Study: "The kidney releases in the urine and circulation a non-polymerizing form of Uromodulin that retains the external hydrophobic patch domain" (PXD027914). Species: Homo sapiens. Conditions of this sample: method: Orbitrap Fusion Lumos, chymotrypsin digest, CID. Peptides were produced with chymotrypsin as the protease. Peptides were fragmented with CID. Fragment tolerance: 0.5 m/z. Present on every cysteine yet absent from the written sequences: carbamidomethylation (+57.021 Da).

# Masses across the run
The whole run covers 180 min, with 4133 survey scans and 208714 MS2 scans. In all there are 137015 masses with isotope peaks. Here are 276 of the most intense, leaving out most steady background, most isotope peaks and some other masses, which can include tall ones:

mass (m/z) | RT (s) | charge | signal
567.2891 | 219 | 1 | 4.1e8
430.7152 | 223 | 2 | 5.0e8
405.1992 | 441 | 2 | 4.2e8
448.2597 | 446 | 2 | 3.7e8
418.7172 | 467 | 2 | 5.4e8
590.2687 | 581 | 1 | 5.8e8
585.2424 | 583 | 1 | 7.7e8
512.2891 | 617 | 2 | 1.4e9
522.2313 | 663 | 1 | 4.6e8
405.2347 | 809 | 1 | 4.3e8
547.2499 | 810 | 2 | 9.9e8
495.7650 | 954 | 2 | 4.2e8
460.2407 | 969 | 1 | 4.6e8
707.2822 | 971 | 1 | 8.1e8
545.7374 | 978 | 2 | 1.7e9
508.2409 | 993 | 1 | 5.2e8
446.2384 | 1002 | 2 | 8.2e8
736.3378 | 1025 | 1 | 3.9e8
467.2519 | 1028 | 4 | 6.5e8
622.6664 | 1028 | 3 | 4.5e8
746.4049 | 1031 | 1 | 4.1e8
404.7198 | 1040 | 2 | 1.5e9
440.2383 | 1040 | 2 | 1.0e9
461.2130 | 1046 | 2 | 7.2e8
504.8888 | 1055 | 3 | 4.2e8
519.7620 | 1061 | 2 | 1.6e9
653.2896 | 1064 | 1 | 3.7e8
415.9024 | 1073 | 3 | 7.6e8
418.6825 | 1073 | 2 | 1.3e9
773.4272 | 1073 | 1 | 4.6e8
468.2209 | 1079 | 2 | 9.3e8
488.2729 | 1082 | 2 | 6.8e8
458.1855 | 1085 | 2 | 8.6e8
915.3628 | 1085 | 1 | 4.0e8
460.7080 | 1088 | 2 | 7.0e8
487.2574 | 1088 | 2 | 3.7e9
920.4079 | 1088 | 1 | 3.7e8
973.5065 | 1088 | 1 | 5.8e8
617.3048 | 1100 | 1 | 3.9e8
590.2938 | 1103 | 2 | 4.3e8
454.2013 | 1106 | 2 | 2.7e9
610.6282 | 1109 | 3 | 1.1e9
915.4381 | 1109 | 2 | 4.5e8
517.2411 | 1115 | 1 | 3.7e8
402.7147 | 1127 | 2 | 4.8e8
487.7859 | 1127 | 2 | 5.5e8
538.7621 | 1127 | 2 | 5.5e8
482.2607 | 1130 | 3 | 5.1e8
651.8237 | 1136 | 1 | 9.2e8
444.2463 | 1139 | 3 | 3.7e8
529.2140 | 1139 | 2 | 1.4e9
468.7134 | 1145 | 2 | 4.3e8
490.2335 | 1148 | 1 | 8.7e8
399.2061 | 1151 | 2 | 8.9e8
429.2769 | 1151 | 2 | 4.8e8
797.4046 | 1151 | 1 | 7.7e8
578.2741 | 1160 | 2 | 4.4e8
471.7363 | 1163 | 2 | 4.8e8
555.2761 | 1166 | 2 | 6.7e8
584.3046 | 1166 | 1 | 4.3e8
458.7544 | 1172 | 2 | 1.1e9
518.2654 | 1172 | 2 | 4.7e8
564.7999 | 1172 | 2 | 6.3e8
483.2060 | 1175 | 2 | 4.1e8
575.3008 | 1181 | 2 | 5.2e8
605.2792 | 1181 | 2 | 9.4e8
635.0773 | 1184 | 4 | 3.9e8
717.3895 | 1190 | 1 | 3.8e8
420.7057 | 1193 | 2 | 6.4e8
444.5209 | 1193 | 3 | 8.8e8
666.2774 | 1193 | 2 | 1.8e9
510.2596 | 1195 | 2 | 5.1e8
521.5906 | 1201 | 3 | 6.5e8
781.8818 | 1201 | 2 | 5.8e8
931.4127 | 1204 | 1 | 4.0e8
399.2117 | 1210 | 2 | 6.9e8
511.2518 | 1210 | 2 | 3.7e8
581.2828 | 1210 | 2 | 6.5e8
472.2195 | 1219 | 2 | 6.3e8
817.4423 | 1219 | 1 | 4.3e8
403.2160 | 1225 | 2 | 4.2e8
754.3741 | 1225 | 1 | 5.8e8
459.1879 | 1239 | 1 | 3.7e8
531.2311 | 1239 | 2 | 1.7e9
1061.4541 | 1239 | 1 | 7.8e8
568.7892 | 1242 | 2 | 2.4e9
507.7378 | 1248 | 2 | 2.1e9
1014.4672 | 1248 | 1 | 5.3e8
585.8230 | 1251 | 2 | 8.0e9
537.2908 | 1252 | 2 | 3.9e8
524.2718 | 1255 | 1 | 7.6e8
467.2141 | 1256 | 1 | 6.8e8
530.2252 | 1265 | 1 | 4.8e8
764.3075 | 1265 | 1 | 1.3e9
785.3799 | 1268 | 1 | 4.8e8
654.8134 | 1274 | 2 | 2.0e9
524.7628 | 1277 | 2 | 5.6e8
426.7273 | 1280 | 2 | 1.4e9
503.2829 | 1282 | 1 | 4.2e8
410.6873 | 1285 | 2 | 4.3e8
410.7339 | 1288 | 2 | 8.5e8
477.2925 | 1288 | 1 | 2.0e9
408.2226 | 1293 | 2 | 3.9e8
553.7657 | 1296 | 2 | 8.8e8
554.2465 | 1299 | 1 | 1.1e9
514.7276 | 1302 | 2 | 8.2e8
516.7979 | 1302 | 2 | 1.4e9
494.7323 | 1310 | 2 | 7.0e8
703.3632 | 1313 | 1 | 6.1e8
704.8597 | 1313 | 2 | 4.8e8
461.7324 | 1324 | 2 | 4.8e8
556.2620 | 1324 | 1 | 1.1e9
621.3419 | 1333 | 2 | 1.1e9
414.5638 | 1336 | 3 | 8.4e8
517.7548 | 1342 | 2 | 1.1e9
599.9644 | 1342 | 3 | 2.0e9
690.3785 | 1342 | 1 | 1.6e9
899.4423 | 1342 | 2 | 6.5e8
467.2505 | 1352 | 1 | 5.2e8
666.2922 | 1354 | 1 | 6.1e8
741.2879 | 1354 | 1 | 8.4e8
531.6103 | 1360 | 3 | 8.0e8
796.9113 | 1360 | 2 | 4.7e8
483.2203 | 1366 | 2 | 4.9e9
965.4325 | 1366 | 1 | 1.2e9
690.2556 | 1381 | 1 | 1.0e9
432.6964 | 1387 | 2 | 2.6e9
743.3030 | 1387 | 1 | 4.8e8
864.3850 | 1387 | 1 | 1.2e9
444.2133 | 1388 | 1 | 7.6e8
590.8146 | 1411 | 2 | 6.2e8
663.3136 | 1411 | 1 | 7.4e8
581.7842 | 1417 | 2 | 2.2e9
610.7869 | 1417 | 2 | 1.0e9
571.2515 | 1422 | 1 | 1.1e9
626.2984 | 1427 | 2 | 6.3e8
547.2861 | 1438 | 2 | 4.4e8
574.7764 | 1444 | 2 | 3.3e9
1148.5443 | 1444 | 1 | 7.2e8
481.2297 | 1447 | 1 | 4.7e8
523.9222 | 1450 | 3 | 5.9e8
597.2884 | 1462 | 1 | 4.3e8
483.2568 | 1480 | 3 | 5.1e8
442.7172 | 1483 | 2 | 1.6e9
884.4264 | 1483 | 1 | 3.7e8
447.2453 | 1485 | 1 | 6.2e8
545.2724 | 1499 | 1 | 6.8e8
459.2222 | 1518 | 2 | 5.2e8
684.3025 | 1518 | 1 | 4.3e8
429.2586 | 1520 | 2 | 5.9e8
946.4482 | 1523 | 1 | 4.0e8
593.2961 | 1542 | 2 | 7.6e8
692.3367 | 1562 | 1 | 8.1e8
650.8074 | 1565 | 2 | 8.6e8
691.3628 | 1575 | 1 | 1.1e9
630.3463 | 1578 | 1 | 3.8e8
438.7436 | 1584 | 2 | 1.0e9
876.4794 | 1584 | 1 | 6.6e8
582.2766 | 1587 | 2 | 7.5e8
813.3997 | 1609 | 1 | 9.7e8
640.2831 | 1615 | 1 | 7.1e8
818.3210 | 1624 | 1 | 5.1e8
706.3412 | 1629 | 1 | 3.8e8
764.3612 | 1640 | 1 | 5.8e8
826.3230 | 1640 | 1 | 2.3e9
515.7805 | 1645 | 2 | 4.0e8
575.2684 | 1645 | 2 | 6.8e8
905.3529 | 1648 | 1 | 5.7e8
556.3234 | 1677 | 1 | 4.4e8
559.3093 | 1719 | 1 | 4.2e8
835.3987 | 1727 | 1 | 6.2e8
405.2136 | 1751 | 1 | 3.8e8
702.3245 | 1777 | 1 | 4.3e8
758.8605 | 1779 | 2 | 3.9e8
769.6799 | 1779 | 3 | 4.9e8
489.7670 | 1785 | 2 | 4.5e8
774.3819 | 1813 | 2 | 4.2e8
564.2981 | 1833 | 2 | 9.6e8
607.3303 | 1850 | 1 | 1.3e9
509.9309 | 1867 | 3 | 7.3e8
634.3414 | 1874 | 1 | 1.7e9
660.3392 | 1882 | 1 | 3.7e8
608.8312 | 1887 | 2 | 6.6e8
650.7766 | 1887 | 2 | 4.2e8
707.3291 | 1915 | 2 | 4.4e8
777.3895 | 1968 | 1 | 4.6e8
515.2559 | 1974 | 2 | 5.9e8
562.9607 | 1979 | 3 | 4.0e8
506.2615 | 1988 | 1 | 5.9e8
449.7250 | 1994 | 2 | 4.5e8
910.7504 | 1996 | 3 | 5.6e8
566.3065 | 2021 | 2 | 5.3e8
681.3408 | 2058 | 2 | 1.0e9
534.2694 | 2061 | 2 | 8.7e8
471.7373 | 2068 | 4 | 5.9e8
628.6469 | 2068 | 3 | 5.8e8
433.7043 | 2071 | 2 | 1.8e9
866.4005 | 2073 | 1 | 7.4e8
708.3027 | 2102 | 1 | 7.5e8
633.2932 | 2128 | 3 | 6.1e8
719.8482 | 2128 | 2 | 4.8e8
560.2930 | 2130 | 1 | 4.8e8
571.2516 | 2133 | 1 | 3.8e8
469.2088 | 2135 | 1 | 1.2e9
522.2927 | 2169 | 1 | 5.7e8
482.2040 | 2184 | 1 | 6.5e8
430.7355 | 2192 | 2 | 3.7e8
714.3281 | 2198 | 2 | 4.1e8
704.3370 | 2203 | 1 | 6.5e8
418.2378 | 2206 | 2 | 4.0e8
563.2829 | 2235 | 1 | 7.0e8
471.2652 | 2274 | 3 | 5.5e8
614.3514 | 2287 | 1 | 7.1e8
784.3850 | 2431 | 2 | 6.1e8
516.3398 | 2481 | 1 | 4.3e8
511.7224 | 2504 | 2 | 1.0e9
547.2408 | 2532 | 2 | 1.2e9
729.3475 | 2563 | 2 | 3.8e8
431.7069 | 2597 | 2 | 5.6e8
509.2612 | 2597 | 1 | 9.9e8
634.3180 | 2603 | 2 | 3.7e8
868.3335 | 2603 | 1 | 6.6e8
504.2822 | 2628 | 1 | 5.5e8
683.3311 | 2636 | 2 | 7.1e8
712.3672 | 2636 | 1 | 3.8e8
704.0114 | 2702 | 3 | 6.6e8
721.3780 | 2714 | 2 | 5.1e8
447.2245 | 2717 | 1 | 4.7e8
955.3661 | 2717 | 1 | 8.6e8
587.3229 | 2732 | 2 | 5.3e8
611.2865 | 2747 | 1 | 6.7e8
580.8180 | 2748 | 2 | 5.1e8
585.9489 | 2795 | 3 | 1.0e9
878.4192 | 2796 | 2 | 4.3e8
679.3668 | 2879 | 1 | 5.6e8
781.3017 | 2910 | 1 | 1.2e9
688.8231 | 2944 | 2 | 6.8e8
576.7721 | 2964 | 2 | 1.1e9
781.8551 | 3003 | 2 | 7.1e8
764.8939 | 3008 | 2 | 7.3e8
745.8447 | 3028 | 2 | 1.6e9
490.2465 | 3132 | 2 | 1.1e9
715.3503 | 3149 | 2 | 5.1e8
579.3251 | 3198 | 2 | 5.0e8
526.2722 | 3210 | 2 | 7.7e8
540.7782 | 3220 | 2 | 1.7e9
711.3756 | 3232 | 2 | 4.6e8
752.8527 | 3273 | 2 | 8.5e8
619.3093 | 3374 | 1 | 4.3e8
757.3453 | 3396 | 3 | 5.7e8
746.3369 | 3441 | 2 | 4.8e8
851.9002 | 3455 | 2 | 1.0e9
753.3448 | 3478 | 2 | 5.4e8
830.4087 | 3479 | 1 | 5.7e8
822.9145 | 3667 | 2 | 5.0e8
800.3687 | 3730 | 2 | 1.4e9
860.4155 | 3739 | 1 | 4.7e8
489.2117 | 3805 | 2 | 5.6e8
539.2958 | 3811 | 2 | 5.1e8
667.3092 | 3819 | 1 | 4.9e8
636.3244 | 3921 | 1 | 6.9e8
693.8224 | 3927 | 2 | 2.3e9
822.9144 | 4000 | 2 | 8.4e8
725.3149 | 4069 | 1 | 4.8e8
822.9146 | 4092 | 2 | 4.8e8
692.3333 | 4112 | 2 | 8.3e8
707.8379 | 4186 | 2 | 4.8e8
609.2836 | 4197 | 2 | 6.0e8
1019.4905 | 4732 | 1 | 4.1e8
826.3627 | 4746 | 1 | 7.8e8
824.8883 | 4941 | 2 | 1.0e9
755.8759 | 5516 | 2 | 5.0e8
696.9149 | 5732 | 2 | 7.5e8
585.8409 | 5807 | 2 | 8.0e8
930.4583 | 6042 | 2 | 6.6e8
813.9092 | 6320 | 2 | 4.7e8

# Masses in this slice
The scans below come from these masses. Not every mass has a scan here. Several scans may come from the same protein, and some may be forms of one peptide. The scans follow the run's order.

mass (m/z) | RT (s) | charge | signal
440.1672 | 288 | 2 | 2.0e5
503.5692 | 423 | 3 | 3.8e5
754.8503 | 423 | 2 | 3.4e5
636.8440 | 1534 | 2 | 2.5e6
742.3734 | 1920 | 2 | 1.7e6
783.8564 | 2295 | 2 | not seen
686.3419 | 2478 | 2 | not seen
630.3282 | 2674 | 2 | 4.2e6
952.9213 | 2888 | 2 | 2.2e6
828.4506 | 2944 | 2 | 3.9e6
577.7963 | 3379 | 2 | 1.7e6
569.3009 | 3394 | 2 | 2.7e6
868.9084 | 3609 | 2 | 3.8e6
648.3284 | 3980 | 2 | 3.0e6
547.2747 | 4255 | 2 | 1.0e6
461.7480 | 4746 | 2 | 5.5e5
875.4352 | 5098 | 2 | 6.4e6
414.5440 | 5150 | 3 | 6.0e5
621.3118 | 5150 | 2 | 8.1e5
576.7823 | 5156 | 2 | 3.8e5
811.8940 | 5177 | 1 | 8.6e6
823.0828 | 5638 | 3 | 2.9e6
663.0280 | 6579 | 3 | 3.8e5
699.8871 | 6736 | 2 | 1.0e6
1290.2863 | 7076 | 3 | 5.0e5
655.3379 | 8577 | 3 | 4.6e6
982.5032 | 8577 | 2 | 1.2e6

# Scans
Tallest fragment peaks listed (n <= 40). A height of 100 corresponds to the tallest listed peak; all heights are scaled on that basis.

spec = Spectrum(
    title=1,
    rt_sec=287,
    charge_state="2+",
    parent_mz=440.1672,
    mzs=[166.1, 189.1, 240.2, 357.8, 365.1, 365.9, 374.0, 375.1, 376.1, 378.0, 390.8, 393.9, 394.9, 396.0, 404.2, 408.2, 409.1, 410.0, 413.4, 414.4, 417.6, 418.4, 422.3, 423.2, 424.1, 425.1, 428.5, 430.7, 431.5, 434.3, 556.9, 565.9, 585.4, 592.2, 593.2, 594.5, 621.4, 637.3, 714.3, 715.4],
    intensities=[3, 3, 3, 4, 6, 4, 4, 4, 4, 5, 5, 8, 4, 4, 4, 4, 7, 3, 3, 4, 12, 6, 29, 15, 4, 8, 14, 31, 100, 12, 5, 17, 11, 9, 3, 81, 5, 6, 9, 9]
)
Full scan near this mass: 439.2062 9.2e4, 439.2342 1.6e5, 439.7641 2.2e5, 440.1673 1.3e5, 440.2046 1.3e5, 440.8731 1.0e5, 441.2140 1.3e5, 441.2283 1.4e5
First choice: DGDGDRNM
Confidence in the match: 25%
Alternative assignments: NGAGGGGSMGD, probability 15%; another sequence or form, probability 60%
Different peptides fit this precursor.
Protein: Phosphoglucomutase-1 (PGM1, P36871), if the peptide is right
Annotation, taking the likeliest candidate:
* 431.5 = parent-H2O^2
* 592.2 = y5
* 593.2 = y5 isotope

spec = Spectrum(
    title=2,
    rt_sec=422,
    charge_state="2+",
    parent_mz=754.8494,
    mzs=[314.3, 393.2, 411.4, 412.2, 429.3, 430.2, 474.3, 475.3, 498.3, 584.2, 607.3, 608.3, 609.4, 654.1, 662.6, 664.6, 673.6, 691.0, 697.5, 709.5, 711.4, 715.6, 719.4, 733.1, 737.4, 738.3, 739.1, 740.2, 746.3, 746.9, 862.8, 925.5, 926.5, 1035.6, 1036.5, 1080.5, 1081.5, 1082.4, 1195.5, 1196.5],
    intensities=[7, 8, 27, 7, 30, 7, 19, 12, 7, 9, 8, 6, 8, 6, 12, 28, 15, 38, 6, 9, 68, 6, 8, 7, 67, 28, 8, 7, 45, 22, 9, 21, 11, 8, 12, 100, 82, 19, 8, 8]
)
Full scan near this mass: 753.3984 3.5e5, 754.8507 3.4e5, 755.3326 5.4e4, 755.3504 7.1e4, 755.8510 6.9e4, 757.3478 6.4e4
First choice: KGKDPQRDCQNY
Confidence in the match: 99%
Protein: Semaphorin-4B (SEMA4B, Q9NPR2)
Annotation:
* 314.3 = b3
* 411.4 = b4-H2O
* 429.3 = b4
* 430.2 = b4 isotope
* 498.3 = a5
* 584.2 = y4
* 607.3 = b10^2
* 662.6 = y10^2
* 664.6 = b11^2
* 691.0 = y11^2
* 746.3 = parent-H2O^2
* 925.5 = b8
* 926.5 = b8 isotope
* 1080.5 = y8
* 1081.5 = y8 isotope

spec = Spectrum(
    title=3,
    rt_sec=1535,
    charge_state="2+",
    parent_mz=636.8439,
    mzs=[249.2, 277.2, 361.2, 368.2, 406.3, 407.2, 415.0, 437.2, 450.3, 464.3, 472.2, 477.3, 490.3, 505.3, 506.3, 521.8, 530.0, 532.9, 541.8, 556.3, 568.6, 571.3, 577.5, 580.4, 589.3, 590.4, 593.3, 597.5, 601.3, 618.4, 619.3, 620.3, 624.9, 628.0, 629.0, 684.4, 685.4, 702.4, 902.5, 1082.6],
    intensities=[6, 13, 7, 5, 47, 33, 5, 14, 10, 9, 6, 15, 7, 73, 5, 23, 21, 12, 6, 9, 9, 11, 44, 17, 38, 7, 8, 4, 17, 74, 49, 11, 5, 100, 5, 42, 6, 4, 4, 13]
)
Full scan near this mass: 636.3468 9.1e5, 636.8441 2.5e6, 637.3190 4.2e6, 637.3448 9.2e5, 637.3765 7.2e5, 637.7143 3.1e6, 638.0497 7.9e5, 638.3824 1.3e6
First choice: KLNEAQPSTIAT
Confidence in the match: 90%
Protein: Eukaryotic translation initiation factor 6 (EIF6, P56537)
Annotation:
* 541.8 = b10^2
* 556.3 = b5
* 571.3 = y6-H2O
* 577.5 = b11^2
* 589.3 = y6
* 590.4 = y6 isotope
* 628.0 = parent-H2O^2
* 684.4 = b6
* 685.4 = b6 isotope
* 1082.6 = b10

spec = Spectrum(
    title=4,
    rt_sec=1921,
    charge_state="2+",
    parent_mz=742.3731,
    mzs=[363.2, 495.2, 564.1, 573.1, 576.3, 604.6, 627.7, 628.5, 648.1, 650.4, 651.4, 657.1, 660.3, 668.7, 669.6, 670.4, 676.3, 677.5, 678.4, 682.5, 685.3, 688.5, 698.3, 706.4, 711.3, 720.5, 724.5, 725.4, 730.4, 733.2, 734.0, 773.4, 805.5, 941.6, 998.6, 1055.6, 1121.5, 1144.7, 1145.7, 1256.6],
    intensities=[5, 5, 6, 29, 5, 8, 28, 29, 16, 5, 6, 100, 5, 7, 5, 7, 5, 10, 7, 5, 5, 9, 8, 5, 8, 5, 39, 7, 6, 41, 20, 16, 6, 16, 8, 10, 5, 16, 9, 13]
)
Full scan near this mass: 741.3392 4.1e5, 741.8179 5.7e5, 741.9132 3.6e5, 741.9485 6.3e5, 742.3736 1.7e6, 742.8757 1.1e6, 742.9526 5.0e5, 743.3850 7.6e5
First choice: NISNGGPAPEAITDK
Confidence in the match: 99%
Protein: Phosphoglucomutase-1 (PGM1, P36871)
Annotation:
* 363.2 = y3
* 576.3 = y12-H2O^2
* 676.3 = y6
* 711.3 = b8
* 733.2 = parent-H2O^2
* 773.4 = y7
* 941.6 = y9
* 998.6 = y10
* 1055.6 = y11
* 1121.5 = b12
* 1256.6 = y13

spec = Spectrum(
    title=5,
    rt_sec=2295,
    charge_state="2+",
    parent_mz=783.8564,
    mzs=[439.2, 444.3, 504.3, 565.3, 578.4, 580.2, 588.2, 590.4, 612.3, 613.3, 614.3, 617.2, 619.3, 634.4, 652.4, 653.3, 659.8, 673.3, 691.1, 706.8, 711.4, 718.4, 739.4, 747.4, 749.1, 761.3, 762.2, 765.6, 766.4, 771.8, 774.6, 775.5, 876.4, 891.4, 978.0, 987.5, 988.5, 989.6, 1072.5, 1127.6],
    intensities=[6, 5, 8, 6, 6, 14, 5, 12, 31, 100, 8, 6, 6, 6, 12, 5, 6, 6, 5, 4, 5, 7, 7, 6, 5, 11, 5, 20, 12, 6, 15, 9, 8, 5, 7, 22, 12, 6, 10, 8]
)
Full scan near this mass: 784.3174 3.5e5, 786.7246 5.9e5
First choice: EYSDPVDGSISRNQ
Confidence in the match: 90%
Protein: Phosphoglucomutase-1 (PGM1, P36871)
Annotation:
* 504.3 = y4
* 617.2 = y5
* 673.3 = b6-H2O
* 761.3 = y7
* 762.2 = y7 isotope
* 774.6 = parent-H2O^2
* 876.4 = y8
* 1072.5 = y10

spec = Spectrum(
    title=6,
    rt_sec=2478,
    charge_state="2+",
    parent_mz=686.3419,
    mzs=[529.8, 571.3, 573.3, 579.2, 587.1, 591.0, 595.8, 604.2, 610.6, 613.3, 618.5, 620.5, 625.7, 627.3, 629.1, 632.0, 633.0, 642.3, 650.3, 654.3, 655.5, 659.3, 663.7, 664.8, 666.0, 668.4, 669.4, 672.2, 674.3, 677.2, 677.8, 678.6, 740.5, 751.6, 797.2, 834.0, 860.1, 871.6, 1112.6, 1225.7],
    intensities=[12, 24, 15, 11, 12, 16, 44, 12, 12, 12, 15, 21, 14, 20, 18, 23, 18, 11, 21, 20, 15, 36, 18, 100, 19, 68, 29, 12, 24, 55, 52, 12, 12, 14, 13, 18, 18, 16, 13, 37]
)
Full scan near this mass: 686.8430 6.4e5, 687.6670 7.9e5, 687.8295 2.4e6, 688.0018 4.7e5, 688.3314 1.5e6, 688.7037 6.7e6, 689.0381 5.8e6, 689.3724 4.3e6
First choice: LVPNNTTDQELQ
Confidence in the match: 35%
Alternative assignments: GCQAMGVPLPTLQ, probability 20%; another sequence or form, probability 45%
Different peptides fit this precursor.
Protein: Eukaryotic translation initiation factor 6 (EIF6, P56537), if the peptide is right
Annotation, taking the likeliest candidate:
* 632.0 = y5
* 677.2 = parent-H2O^2
* 834.0 = y7

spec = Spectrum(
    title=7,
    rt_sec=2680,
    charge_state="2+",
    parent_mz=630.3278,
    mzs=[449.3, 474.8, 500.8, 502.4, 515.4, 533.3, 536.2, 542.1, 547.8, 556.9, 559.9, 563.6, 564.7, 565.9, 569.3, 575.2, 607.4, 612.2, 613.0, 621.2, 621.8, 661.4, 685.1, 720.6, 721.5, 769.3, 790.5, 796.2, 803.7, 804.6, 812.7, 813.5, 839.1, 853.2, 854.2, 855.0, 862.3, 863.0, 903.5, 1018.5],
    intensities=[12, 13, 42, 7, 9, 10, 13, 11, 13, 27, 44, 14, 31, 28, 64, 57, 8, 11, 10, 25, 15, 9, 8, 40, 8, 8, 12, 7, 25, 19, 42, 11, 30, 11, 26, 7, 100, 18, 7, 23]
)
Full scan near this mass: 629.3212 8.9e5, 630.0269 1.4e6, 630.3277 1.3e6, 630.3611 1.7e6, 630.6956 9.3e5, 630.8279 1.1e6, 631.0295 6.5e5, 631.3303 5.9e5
First choice: IQDIEGASAKDL
Confidence in the match: 99%
Protein: Semaphorin-4B (SEMA4B, Q9NPR2)
Annotation:
* 533.3 = y5
* 564.7 = b11^2 or y11-H2O^2
* 621.2 = parent-H2O^2
* 661.4 = y7
* 790.5 = y8
* 796.2 = b8-H2O
* 903.5 = y9
* 1018.5 = y10

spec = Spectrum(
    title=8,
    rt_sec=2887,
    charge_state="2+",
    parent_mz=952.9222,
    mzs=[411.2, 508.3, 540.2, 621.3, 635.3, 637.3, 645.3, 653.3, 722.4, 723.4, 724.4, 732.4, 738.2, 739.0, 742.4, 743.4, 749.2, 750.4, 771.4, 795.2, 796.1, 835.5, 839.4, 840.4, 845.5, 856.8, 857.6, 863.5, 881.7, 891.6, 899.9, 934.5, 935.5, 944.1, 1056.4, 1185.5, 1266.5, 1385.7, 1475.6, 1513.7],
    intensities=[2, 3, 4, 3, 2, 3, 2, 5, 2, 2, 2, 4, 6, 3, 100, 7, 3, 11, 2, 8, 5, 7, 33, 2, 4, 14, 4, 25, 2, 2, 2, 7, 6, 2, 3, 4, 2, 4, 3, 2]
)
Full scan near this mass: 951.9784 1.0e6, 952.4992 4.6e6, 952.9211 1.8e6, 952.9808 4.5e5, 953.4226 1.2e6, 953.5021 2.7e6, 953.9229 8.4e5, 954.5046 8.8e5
First choice: TRYDYEEVEAEGANKM
Confidence in the match: 65%
Alternative assignments: another sequence or form, probability 35%
Protein: Phosphoglucomutase-1 (PGM1, P36871), if the peptide is right
Annotation:
* 508.3 = a4
* 742.4 = y13^2
* 944.1 = parent-H2O^2
* 1056.4 = b8
* 1185.5 = b9
* 1385.7 = b11
* 1513.7 = b13

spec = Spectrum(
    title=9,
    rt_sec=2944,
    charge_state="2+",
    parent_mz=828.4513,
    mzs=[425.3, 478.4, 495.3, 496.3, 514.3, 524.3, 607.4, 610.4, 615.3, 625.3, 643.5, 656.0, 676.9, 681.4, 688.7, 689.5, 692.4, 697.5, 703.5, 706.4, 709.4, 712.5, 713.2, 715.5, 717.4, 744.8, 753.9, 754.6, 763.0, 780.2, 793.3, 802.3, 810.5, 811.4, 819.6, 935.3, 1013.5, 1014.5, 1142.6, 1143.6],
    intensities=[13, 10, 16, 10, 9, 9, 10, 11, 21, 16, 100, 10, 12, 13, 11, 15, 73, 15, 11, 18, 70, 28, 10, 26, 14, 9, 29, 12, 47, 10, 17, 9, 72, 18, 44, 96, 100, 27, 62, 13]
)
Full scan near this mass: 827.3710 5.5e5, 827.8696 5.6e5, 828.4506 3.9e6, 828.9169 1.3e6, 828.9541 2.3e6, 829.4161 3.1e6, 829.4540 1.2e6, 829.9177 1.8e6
First choice: IISTVEPAQRQEATL
Confidence in the match: 99%
Protein: Phosphoglucomutase-1 (PGM1, P36871)
Annotation:
* 514.3 = b5
* 625.3 = b6-H2O
* 643.5 = b6
* 676.9 = b12^2
* 712.5 = b13^2 or a7
* 715.5 = y13^2
* 717.4 = y6
* 763.0 = b14^2 or y14-H2O^2
* 819.6 = parent-H2O^2
* 1013.5 = y9
* 1014.5 = y9 isotope
* 1142.6 = y10
* 1143.6 = y10 isotope

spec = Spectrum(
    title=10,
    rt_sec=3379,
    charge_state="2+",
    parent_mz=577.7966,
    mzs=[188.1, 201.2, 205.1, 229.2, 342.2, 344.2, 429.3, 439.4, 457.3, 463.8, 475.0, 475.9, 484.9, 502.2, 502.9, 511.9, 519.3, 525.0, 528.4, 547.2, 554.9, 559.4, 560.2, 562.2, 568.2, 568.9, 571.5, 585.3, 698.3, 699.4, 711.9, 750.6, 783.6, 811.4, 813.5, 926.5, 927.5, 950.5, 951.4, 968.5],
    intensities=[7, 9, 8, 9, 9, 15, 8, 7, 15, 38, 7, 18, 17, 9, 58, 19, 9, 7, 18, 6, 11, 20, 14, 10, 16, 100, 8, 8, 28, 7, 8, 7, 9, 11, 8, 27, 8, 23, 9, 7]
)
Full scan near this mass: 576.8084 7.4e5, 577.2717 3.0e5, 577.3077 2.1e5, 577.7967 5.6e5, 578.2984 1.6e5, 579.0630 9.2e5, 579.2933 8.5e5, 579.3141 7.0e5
First choice: VEDILKDHW
Confidence in the match: 99%
Protein: Phosphoglucomutase-1 (PGM1, P36871)
Annotation:
* 188.1 = y1-NH3
* 201.2 = a2
* 205.1 = y1
* 229.2 = b2
* 342.2 = y2
* 344.2 = b3
* 429.3 = a4
* 457.3 = b4 or y3
* 463.8 = y7^2
* 475.9 = b8^2
* 519.3 = y8-H2O^2
* 528.4 = y8^2
* 568.2 = y4-NH3
* 568.9 = parent-H2O^2
* 585.3 = y4
* 698.3 = y5
* 699.4 = y5 isotope
* 811.4 = y6
* 813.5 = b7
* 926.5 = y7
* 927.5 = y7 isotope
* 950.5 = b8
* 951.4 = b8 isotope

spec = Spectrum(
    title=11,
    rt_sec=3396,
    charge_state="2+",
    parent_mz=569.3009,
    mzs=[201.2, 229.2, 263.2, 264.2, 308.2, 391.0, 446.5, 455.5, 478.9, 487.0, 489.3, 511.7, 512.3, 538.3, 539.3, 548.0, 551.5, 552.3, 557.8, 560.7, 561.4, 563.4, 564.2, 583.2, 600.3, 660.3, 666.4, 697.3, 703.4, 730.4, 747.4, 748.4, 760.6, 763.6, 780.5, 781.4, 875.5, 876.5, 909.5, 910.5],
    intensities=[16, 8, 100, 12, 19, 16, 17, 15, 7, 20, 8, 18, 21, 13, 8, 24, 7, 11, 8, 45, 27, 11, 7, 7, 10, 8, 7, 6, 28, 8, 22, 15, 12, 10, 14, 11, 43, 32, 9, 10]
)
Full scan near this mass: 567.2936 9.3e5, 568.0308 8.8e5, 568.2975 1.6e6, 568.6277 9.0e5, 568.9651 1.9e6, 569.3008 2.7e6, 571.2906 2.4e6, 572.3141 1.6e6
First choice: DLENKFKPF
Confidence in the match: 99%
Protein: Phosphoglucomutase-1 (PGM1, P36871) (or a close relative)
Annotation:
* 201.2 = a2
* 229.2 = b2
* 263.2 = y2
* 391.0 = y6^2
* 455.5 = y7^2
* 487.0 = b8^2
* 538.3 = y4
* 560.7 = parent-H2O^2
* 583.2 = b5-NH3
* 600.3 = b5
* 666.4 = y5
* 730.4 = b6-NH3
* 747.4 = b6
* 780.5 = y6
* 875.5 = b7
* 909.5 = y7

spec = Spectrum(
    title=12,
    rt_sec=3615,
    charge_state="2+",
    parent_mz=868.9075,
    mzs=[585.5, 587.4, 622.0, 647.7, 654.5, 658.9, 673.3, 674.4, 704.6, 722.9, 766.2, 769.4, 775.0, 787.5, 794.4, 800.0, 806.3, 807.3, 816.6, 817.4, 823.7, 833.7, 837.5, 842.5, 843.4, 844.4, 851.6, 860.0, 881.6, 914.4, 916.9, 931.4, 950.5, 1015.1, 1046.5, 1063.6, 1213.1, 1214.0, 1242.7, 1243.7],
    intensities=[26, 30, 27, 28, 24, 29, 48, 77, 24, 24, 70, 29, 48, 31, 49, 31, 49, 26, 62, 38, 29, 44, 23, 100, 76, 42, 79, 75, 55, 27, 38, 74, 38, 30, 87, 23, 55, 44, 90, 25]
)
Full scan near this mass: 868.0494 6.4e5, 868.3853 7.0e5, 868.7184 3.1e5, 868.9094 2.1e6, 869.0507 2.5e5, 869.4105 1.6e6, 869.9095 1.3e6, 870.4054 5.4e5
Compared with scan 5, this peptide measures about 170.10 Da heavier. Moved by the same mass: scan 5's y4 to 674.4 (y6 here), y5 to 787.5 (y7 here), y7 to 931.4 (y9 here), y8 to 1046.5 (y10 here), y10 to 1242.7 (y12 here).
First choice: EYSDPVDGSISRNQGL
Confidence in the match: 99%
Protein: Phosphoglucomutase-1 (PGM1, P36871)
Annotation:
* 587.4 = y5
* 622.0 = y12^2
* 673.3 = b6-H2O
* 674.4 = y6
* 722.9 = y14^2
* 769.4 = y7-H2O
* 787.5 = y7
* 806.3 = b7
* 807.3 = b7 isotope
* 860.0 = parent-H2O^2
* 914.4 = y9-NH3
* 931.4 = y9
* 950.5 = b9
* 1046.5 = y10
* 1063.6 = b10
* 1242.7 = y12
* 1243.7 = y12 isotope

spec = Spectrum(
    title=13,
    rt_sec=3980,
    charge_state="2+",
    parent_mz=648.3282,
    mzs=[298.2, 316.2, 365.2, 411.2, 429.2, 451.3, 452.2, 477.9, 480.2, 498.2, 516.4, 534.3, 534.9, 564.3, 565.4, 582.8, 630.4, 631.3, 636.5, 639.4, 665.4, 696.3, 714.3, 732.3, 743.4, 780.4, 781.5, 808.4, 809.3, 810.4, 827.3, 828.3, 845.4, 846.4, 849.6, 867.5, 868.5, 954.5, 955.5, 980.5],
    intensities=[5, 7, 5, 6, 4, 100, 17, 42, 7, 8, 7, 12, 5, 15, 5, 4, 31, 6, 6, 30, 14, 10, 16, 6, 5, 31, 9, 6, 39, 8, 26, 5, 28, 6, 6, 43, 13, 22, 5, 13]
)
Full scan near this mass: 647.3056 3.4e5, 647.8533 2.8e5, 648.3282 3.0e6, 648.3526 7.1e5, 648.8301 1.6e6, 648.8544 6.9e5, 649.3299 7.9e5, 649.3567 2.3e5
First choice: EGELSDTIPVVH
Confidence in the match: 99%
Protein: Eukaryotic translation initiation factor 6 (EIF6, P56537)
Annotation:
* 298.2 = b3-H2O
* 316.2 = b3
* 411.2 = b4-H2O
* 429.2 = b4
* 451.3 = y4
* 452.2 = y4 isotope
* 498.2 = b5-H2O
* 564.3 = y5
* 565.4 = y5 isotope
* 639.4 = parent-H2O^2
* 665.4 = y6
* 714.3 = b7-H2O
* 732.3 = b7
* 780.4 = y7
* 781.5 = y7 isotope
* 827.3 = b8-H2O
* 828.3 = b8-H2O isotope
* 845.4 = b8
* 846.4 = b8 isotope
* 867.5 = y8
* 868.5 = y8 isotope
* 980.5 = y9

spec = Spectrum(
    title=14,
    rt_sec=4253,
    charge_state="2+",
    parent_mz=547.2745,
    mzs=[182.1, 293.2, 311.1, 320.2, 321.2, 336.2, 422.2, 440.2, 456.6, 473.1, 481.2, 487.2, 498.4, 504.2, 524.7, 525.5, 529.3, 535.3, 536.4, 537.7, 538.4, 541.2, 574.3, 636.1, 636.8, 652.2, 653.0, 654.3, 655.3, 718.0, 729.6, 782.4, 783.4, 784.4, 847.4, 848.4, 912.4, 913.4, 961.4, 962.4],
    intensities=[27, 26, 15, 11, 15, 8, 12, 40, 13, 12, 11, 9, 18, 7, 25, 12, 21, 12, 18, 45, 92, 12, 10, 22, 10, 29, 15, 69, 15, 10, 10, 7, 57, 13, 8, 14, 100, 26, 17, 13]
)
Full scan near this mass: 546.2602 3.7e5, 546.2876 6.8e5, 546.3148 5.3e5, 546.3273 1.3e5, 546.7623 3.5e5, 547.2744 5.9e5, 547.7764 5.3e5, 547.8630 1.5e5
First choice: [Gln->pyro-Glu]-QISKTIEEY
Confidence in the match: 98%
Protein: Phosphoglucomutase-1 (PGM1, P36871) (or a close relative)
Annotation:
* 182.1 = y1
* 293.2 = y2-H2O
* 311.1 = y2
* 422.2 = b4-H2O
* 440.2 = b4 or y3
* 538.4 = parent-H2O^2
* 541.2 = b5
* 654.3 = y5 or b6
* 782.4 = y6
* 783.4 = b7
* 784.4 = b7 isotope
* 912.4 = b8
* 913.4 = b8 isotope

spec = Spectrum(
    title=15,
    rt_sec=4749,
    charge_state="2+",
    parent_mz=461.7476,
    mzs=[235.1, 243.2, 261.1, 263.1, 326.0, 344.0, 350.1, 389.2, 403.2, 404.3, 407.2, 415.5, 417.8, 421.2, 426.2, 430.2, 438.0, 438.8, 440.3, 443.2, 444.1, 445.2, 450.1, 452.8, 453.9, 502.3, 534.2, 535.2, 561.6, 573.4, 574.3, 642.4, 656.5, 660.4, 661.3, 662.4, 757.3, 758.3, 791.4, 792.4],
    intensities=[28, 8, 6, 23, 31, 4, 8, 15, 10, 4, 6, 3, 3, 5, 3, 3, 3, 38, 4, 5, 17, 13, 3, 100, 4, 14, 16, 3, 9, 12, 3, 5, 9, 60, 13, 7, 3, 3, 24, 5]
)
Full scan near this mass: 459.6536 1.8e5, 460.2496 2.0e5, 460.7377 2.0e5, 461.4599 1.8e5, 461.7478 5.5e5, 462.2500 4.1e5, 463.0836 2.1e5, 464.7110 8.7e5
First choice: DFSALKEL
Confidence in the match: 99%
Protein: Phosphoglucomutase-1 (PGM1, P36871) (or a close relative)
Annotation:
* 235.1 = a2
* 243.2 = y2-H2O
* 261.1 = y2
* 263.1 = b2
* 350.1 = b3
* 389.2 = y3
* 403.2 = b4-H2O
* 421.2 = b4
* 452.8 = parent-H2O^2
* 502.3 = y4
* 534.2 = b5
* 535.2 = b5 isotope
* 573.4 = y5
* 574.3 = y5 isotope
* 642.4 = y6-H2O
* 660.4 = y6
* 661.3 = y6 isotope
* 662.4 = b6
* 791.4 = b7
* 792.4 = b7 isotope

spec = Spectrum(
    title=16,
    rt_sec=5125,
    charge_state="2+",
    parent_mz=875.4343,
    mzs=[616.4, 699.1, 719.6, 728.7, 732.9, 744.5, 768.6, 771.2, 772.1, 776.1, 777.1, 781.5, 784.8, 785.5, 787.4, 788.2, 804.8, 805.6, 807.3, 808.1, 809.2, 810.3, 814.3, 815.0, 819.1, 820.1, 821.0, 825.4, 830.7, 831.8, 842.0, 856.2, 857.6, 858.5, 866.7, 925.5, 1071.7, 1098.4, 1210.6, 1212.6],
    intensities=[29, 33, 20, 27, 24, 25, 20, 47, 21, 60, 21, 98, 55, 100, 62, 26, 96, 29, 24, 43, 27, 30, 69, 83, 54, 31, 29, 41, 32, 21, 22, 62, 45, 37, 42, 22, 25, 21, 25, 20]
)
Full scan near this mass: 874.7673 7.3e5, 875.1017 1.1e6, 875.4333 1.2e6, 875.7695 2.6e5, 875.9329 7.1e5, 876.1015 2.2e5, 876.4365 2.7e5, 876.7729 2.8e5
First choice: IPESLGSLQGDDDKIY
Confidence in the match: 85%
Alternative assignments: another sequence or form, probability 15%
Protein: Semaphorin-4B (SEMA4B, Q9NPR2)
Annotation:
* 768.6 = y6
* 807.3 = y7-H2O
* 819.1 = y15^2
* 825.4 = y7
* 866.7 = parent-H2O^2
* 925.5 = b9
* 1210.6 = y11
* 1212.6 = b12

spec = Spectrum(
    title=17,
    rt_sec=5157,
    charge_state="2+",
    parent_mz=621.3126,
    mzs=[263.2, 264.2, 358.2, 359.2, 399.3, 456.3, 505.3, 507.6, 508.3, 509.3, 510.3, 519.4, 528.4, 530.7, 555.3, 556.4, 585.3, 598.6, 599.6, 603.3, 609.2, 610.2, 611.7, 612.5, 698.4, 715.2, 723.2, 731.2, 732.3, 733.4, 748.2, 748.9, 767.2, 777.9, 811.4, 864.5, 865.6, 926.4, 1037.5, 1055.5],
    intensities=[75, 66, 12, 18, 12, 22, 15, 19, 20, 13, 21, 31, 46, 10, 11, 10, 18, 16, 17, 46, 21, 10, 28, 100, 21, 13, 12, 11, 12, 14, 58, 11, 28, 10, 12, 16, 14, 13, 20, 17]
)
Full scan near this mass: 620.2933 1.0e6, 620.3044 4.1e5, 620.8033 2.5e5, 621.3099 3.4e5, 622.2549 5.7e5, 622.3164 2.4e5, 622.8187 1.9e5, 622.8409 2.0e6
Relative to scan 10, this peptide measures about 87.03 Da heavier. The peaks in common include scan 10's y4, y5, y6, y7 and y8^2. Shifted by that mass: scan 10's b8 to 1037.5 (b9 here).
First choice: SVEDILKDHW
Confidence in the match: 99%
Protein: Phosphoglucomutase-1 (PGM1, P36871)
Annotation:
* 519.4 = b9^2 or y8-H2O^2
* 528.4 = y8^2
* 585.3 = y4
* 612.5 = parent-H2O^2
* 698.4 = y5
* 811.4 = y6
* 926.4 = y7
* 1037.5 = b9
* 1055.5 = y8

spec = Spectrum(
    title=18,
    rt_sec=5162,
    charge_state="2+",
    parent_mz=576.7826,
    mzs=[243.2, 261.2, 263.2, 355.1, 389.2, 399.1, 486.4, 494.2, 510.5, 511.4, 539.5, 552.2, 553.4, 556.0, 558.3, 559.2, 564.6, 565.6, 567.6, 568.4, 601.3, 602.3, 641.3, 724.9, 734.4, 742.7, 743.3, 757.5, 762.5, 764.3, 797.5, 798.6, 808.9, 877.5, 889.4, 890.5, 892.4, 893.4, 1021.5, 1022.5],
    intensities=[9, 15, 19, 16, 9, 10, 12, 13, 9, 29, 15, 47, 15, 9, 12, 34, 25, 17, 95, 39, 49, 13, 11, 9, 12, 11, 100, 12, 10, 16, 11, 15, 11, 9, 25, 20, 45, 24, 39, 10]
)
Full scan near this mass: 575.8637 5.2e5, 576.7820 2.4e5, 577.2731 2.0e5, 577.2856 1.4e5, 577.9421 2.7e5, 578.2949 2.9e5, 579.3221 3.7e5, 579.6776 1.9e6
First choice: FLPGGEYQEL
Confidence in the match: 99%
Protein: Semaphorin-4B (SEMA4B, Q9NPR2)
Annotation:
* 243.2 = b2-H2O or y2-H2O
* 261.2 = y2 or b2
* 389.2 = y3
* 552.2 = y4
* 553.4 = y4 isotope
* 567.6 = parent-H2O^2
* 601.3 = b6
* 602.3 = b6 isotope
* 764.3 = b7
* 892.4 = y8
* 893.4 = y8 isotope
* 1021.5 = b9
* 1022.5 = b9 isotope

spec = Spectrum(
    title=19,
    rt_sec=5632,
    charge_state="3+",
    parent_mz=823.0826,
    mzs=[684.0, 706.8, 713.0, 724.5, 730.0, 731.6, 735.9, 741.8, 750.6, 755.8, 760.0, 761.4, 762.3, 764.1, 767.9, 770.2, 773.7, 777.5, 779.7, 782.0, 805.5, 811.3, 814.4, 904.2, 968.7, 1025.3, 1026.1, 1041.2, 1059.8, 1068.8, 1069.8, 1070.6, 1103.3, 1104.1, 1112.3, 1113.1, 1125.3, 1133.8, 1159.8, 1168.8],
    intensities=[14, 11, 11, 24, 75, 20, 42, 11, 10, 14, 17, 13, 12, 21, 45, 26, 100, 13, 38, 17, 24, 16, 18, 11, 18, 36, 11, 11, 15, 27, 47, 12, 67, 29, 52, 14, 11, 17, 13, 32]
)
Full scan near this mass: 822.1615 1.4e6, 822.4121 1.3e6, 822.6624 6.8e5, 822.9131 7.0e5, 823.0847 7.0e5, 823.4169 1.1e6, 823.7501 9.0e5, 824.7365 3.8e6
First choice: SNQGGLVHPKTSIEDQDELSSLL
Confidence in the match: 90%
Protein: Eukaryotic translation initiation factor 6 (EIF6, P56537)
Annotation:
* 779.7 = b22^3
* 904.2 = b17^2
* 968.7 = b18^2
* 1025.3 = b19^2
* 1041.2 = y19^2
* 1068.8 = b20^2
* 1069.8 = y20^2
* 1103.3 = b21-H2O^2
* 1112.3 = b21^2
* 1133.8 = y21^2
* 1159.8 = b22-H2O^2
* 1168.8 = b22^2

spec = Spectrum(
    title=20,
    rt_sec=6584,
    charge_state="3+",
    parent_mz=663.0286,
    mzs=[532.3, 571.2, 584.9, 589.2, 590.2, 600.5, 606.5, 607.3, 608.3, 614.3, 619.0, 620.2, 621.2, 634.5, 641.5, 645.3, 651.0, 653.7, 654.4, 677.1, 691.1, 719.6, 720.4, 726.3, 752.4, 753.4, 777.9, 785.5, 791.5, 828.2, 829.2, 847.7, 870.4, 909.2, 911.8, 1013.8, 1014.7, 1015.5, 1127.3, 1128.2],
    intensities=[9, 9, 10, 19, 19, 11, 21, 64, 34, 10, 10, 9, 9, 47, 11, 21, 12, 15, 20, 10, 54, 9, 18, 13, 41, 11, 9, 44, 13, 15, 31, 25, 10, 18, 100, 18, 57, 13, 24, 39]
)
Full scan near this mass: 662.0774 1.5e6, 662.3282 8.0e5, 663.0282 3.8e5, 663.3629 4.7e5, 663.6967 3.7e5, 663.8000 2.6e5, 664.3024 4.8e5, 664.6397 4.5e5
First choice: AVCPDLKVDLGVLGKQQF
Confidence in the match: 90%
Protein: Phosphoglucomutase-1 (PGM1, P36871)
Annotation:
* 532.3 = y4-H2O
* 584.9 = b11^2
* 589.2 = y5-H2O
* 606.5 = y16^3
* 607.3 = y5
* 634.5 = b12^2
* 691.1 = b13^2
* 719.6 = b14^2
* 720.4 = y6
* 829.2 = y15^2
* 847.7 = b16^2
* 909.2 = y16^2
* 911.8 = b17^2

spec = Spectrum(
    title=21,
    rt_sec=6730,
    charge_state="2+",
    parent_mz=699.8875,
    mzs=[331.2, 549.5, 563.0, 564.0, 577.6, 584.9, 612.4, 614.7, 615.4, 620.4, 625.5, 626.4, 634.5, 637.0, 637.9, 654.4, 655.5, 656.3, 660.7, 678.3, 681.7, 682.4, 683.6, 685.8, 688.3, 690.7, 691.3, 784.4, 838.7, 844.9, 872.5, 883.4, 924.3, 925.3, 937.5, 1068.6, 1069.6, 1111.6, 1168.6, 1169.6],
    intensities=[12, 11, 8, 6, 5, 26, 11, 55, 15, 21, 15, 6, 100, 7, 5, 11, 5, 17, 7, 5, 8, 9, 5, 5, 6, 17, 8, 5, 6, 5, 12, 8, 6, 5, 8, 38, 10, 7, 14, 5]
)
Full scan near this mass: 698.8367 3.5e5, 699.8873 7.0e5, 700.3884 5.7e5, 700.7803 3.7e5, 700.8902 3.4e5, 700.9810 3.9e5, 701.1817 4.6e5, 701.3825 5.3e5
Relative to scan 20, this peptide measures about 588.30 Da lighter. Recurring here: that scan's b11^2 and b12^2. Shifted by that mass, divided by the ion's charge: that scan's y16^2 to 614.7 (y11^2 here).
First choice: AVCPDLKVDLGVL
Confidence in the match: 99%
Protein: Phosphoglucomutase-1 (PGM1, P36871)
Annotation:
* 331.2 = b3
* 584.9 = b11^2
* 614.7 = y11^2
* 615.4 = y6
* 634.5 = b12^2
* 656.3 = b6
* 690.7 = parent-H2O^2
* 784.4 = b7
* 883.4 = b8
* 1068.6 = y10
* 1069.6 = y10 isotope
* 1111.6 = b10
* 1168.6 = b11
* 1169.6 = b11 isotope

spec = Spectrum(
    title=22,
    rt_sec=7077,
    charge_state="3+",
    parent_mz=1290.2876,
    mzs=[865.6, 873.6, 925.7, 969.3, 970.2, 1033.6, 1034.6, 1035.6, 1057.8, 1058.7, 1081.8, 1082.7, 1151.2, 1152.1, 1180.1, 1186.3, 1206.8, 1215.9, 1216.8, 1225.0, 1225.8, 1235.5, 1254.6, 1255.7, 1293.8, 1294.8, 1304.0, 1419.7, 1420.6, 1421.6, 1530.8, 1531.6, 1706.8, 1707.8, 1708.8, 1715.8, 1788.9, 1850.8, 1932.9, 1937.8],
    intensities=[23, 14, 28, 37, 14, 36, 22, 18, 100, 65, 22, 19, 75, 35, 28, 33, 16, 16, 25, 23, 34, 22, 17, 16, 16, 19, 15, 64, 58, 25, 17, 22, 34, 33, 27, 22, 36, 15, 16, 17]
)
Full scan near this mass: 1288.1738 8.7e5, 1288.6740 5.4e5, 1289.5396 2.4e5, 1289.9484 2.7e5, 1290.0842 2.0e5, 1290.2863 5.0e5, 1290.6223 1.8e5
First choice: IQDIEGASAKDLCSASSVVSPSFVPTGEKPCEQVQF with an M+1 precursor
Confidence in the match: 55%
Alternative assignments: another sequence or form, probability 45%
Protein: Semaphorin-4B (SEMA4B, Q9NPR2), if the peptide is right
Annotation:
* 925.7 = y16^2
* 969.3 = y17^2
* 1225.0 = b24^2 or y23-H2O^2
* 1419.7 = y12
* 1420.6 = y12 isotope
* 1715.8 = b17-H2O

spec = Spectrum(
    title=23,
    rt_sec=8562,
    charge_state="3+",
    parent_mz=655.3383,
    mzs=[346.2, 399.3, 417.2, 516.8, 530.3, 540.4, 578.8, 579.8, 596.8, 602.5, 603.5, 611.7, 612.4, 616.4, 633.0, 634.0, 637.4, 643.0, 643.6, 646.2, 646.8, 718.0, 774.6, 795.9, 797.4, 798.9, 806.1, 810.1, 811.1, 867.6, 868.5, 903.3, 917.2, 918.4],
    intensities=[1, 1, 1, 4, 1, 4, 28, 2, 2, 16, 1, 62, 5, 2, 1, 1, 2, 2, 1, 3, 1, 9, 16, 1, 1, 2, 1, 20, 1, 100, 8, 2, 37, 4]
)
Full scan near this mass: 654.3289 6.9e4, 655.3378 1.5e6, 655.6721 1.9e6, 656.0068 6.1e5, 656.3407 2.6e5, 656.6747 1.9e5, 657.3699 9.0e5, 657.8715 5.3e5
First choice: VHPDLDRETEEILADVL
Confidence in the match: 90%
Protein: Eukaryotic translation initiation factor 6 (EIF6, P56537)
Annotation:
* 516.8 = b13^3
* 540.4 = b14^3
* 578.8 = b15^3
* 611.7 = b16^3
* 718.0 = b12^2
* 774.6 = b13^2
* 810.1 = b14^2
* 867.6 = b15^2
* 917.2 = b16^2

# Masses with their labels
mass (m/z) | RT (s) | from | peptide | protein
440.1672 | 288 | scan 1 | DGDGDRNM (only a guess) | PGM1, if the peptide is right
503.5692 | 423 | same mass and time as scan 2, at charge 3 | KGKDPQRDCQNY | SEMA4B
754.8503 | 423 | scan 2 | KGKDPQRDCQNY | SEMA4B
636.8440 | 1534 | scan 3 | KLNEAQPSTIAT | EIF6
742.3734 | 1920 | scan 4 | NISNGGPAPEAITDK | PGM1
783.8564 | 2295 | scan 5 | EYSDPVDGSISRNQ | PGM1
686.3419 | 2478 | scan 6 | LVPNNTTDQELQ (only a guess) | EIF6, if the peptide is right
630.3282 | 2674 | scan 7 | IQDIEGASAKDL | SEMA4B
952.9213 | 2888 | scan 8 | TRYDYEEVEAEGANKM (uncertain) | PGM1, if the peptide is right
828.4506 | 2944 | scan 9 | IISTVEPAQRQEATL | PGM1
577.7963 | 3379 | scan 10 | VEDILKDHW | PGM1
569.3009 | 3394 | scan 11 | DLENKFKPF | PGM1 (or a close relative)
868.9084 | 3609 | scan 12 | EYSDPVDGSISRNQGL | PGM1
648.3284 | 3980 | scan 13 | EGELSDTIPVVH | EIF6
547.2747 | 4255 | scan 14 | [Gln->pyro-Glu]-QISKTIEEY | PGM1 (or a close relative)
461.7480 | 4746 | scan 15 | DFSALKEL | PGM1 (or a close relative)
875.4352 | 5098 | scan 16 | IPESLGSLQGDDDKIY | SEMA4B
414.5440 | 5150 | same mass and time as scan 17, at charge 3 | SVEDILKDHW | PGM1
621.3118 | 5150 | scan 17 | SVEDILKDHW | PGM1
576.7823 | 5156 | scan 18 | FLPGGEYQEL | SEMA4B
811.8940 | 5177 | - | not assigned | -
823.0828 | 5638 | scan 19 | SNQGGLVHPKTSIEDQDELSSLL | EIF6
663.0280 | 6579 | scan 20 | AVCPDLKVDLGVLGKQQF | PGM1
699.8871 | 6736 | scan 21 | AVCPDLKVDLGVL | PGM1
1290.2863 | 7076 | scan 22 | IQDIEGASAKDLCSASSVVSPSFVPTGEKPCEQVQF with an M+1 precursor (uncertain) | SEMA4B, if the peptide is right
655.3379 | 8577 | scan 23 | VHPDLDRETEEILADVL | EIF6
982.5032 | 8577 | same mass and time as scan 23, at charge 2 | VHPDLDRETEEILADVL | EIF6

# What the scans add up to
- Scans 2, 7, 16 and 18: 4 peptides of Semaphorin-4B (SEMA4B, Q9NPR2). These scans cover residues 99-108, 123-134, 246-261 and 566-577 of its 837 residues. Scan 22 may belong here too.
- Scans 3, 13, 19 and 23: 4 peptides of Eukaryotic translation initiation factor 6 (EIF6, P56537). These scans cover residues 39-50, 117-133, 155-177 and 223-234 of its 245 residues. Scan 6 may belong here too.
- Scans 4, 5, 9, 10, 11, 12, 14, 15, 17, 20 and 21: 11 peptides of Phosphoglucomutase-1 (PGM1, P36871). These scans cover residues 43-57, 132-146, 149-184, 204-211, 408-417 and 475-490 of its 562 residues. 3 of the peptides could also come from a close relative. Scans 1 and 8 may belong here too.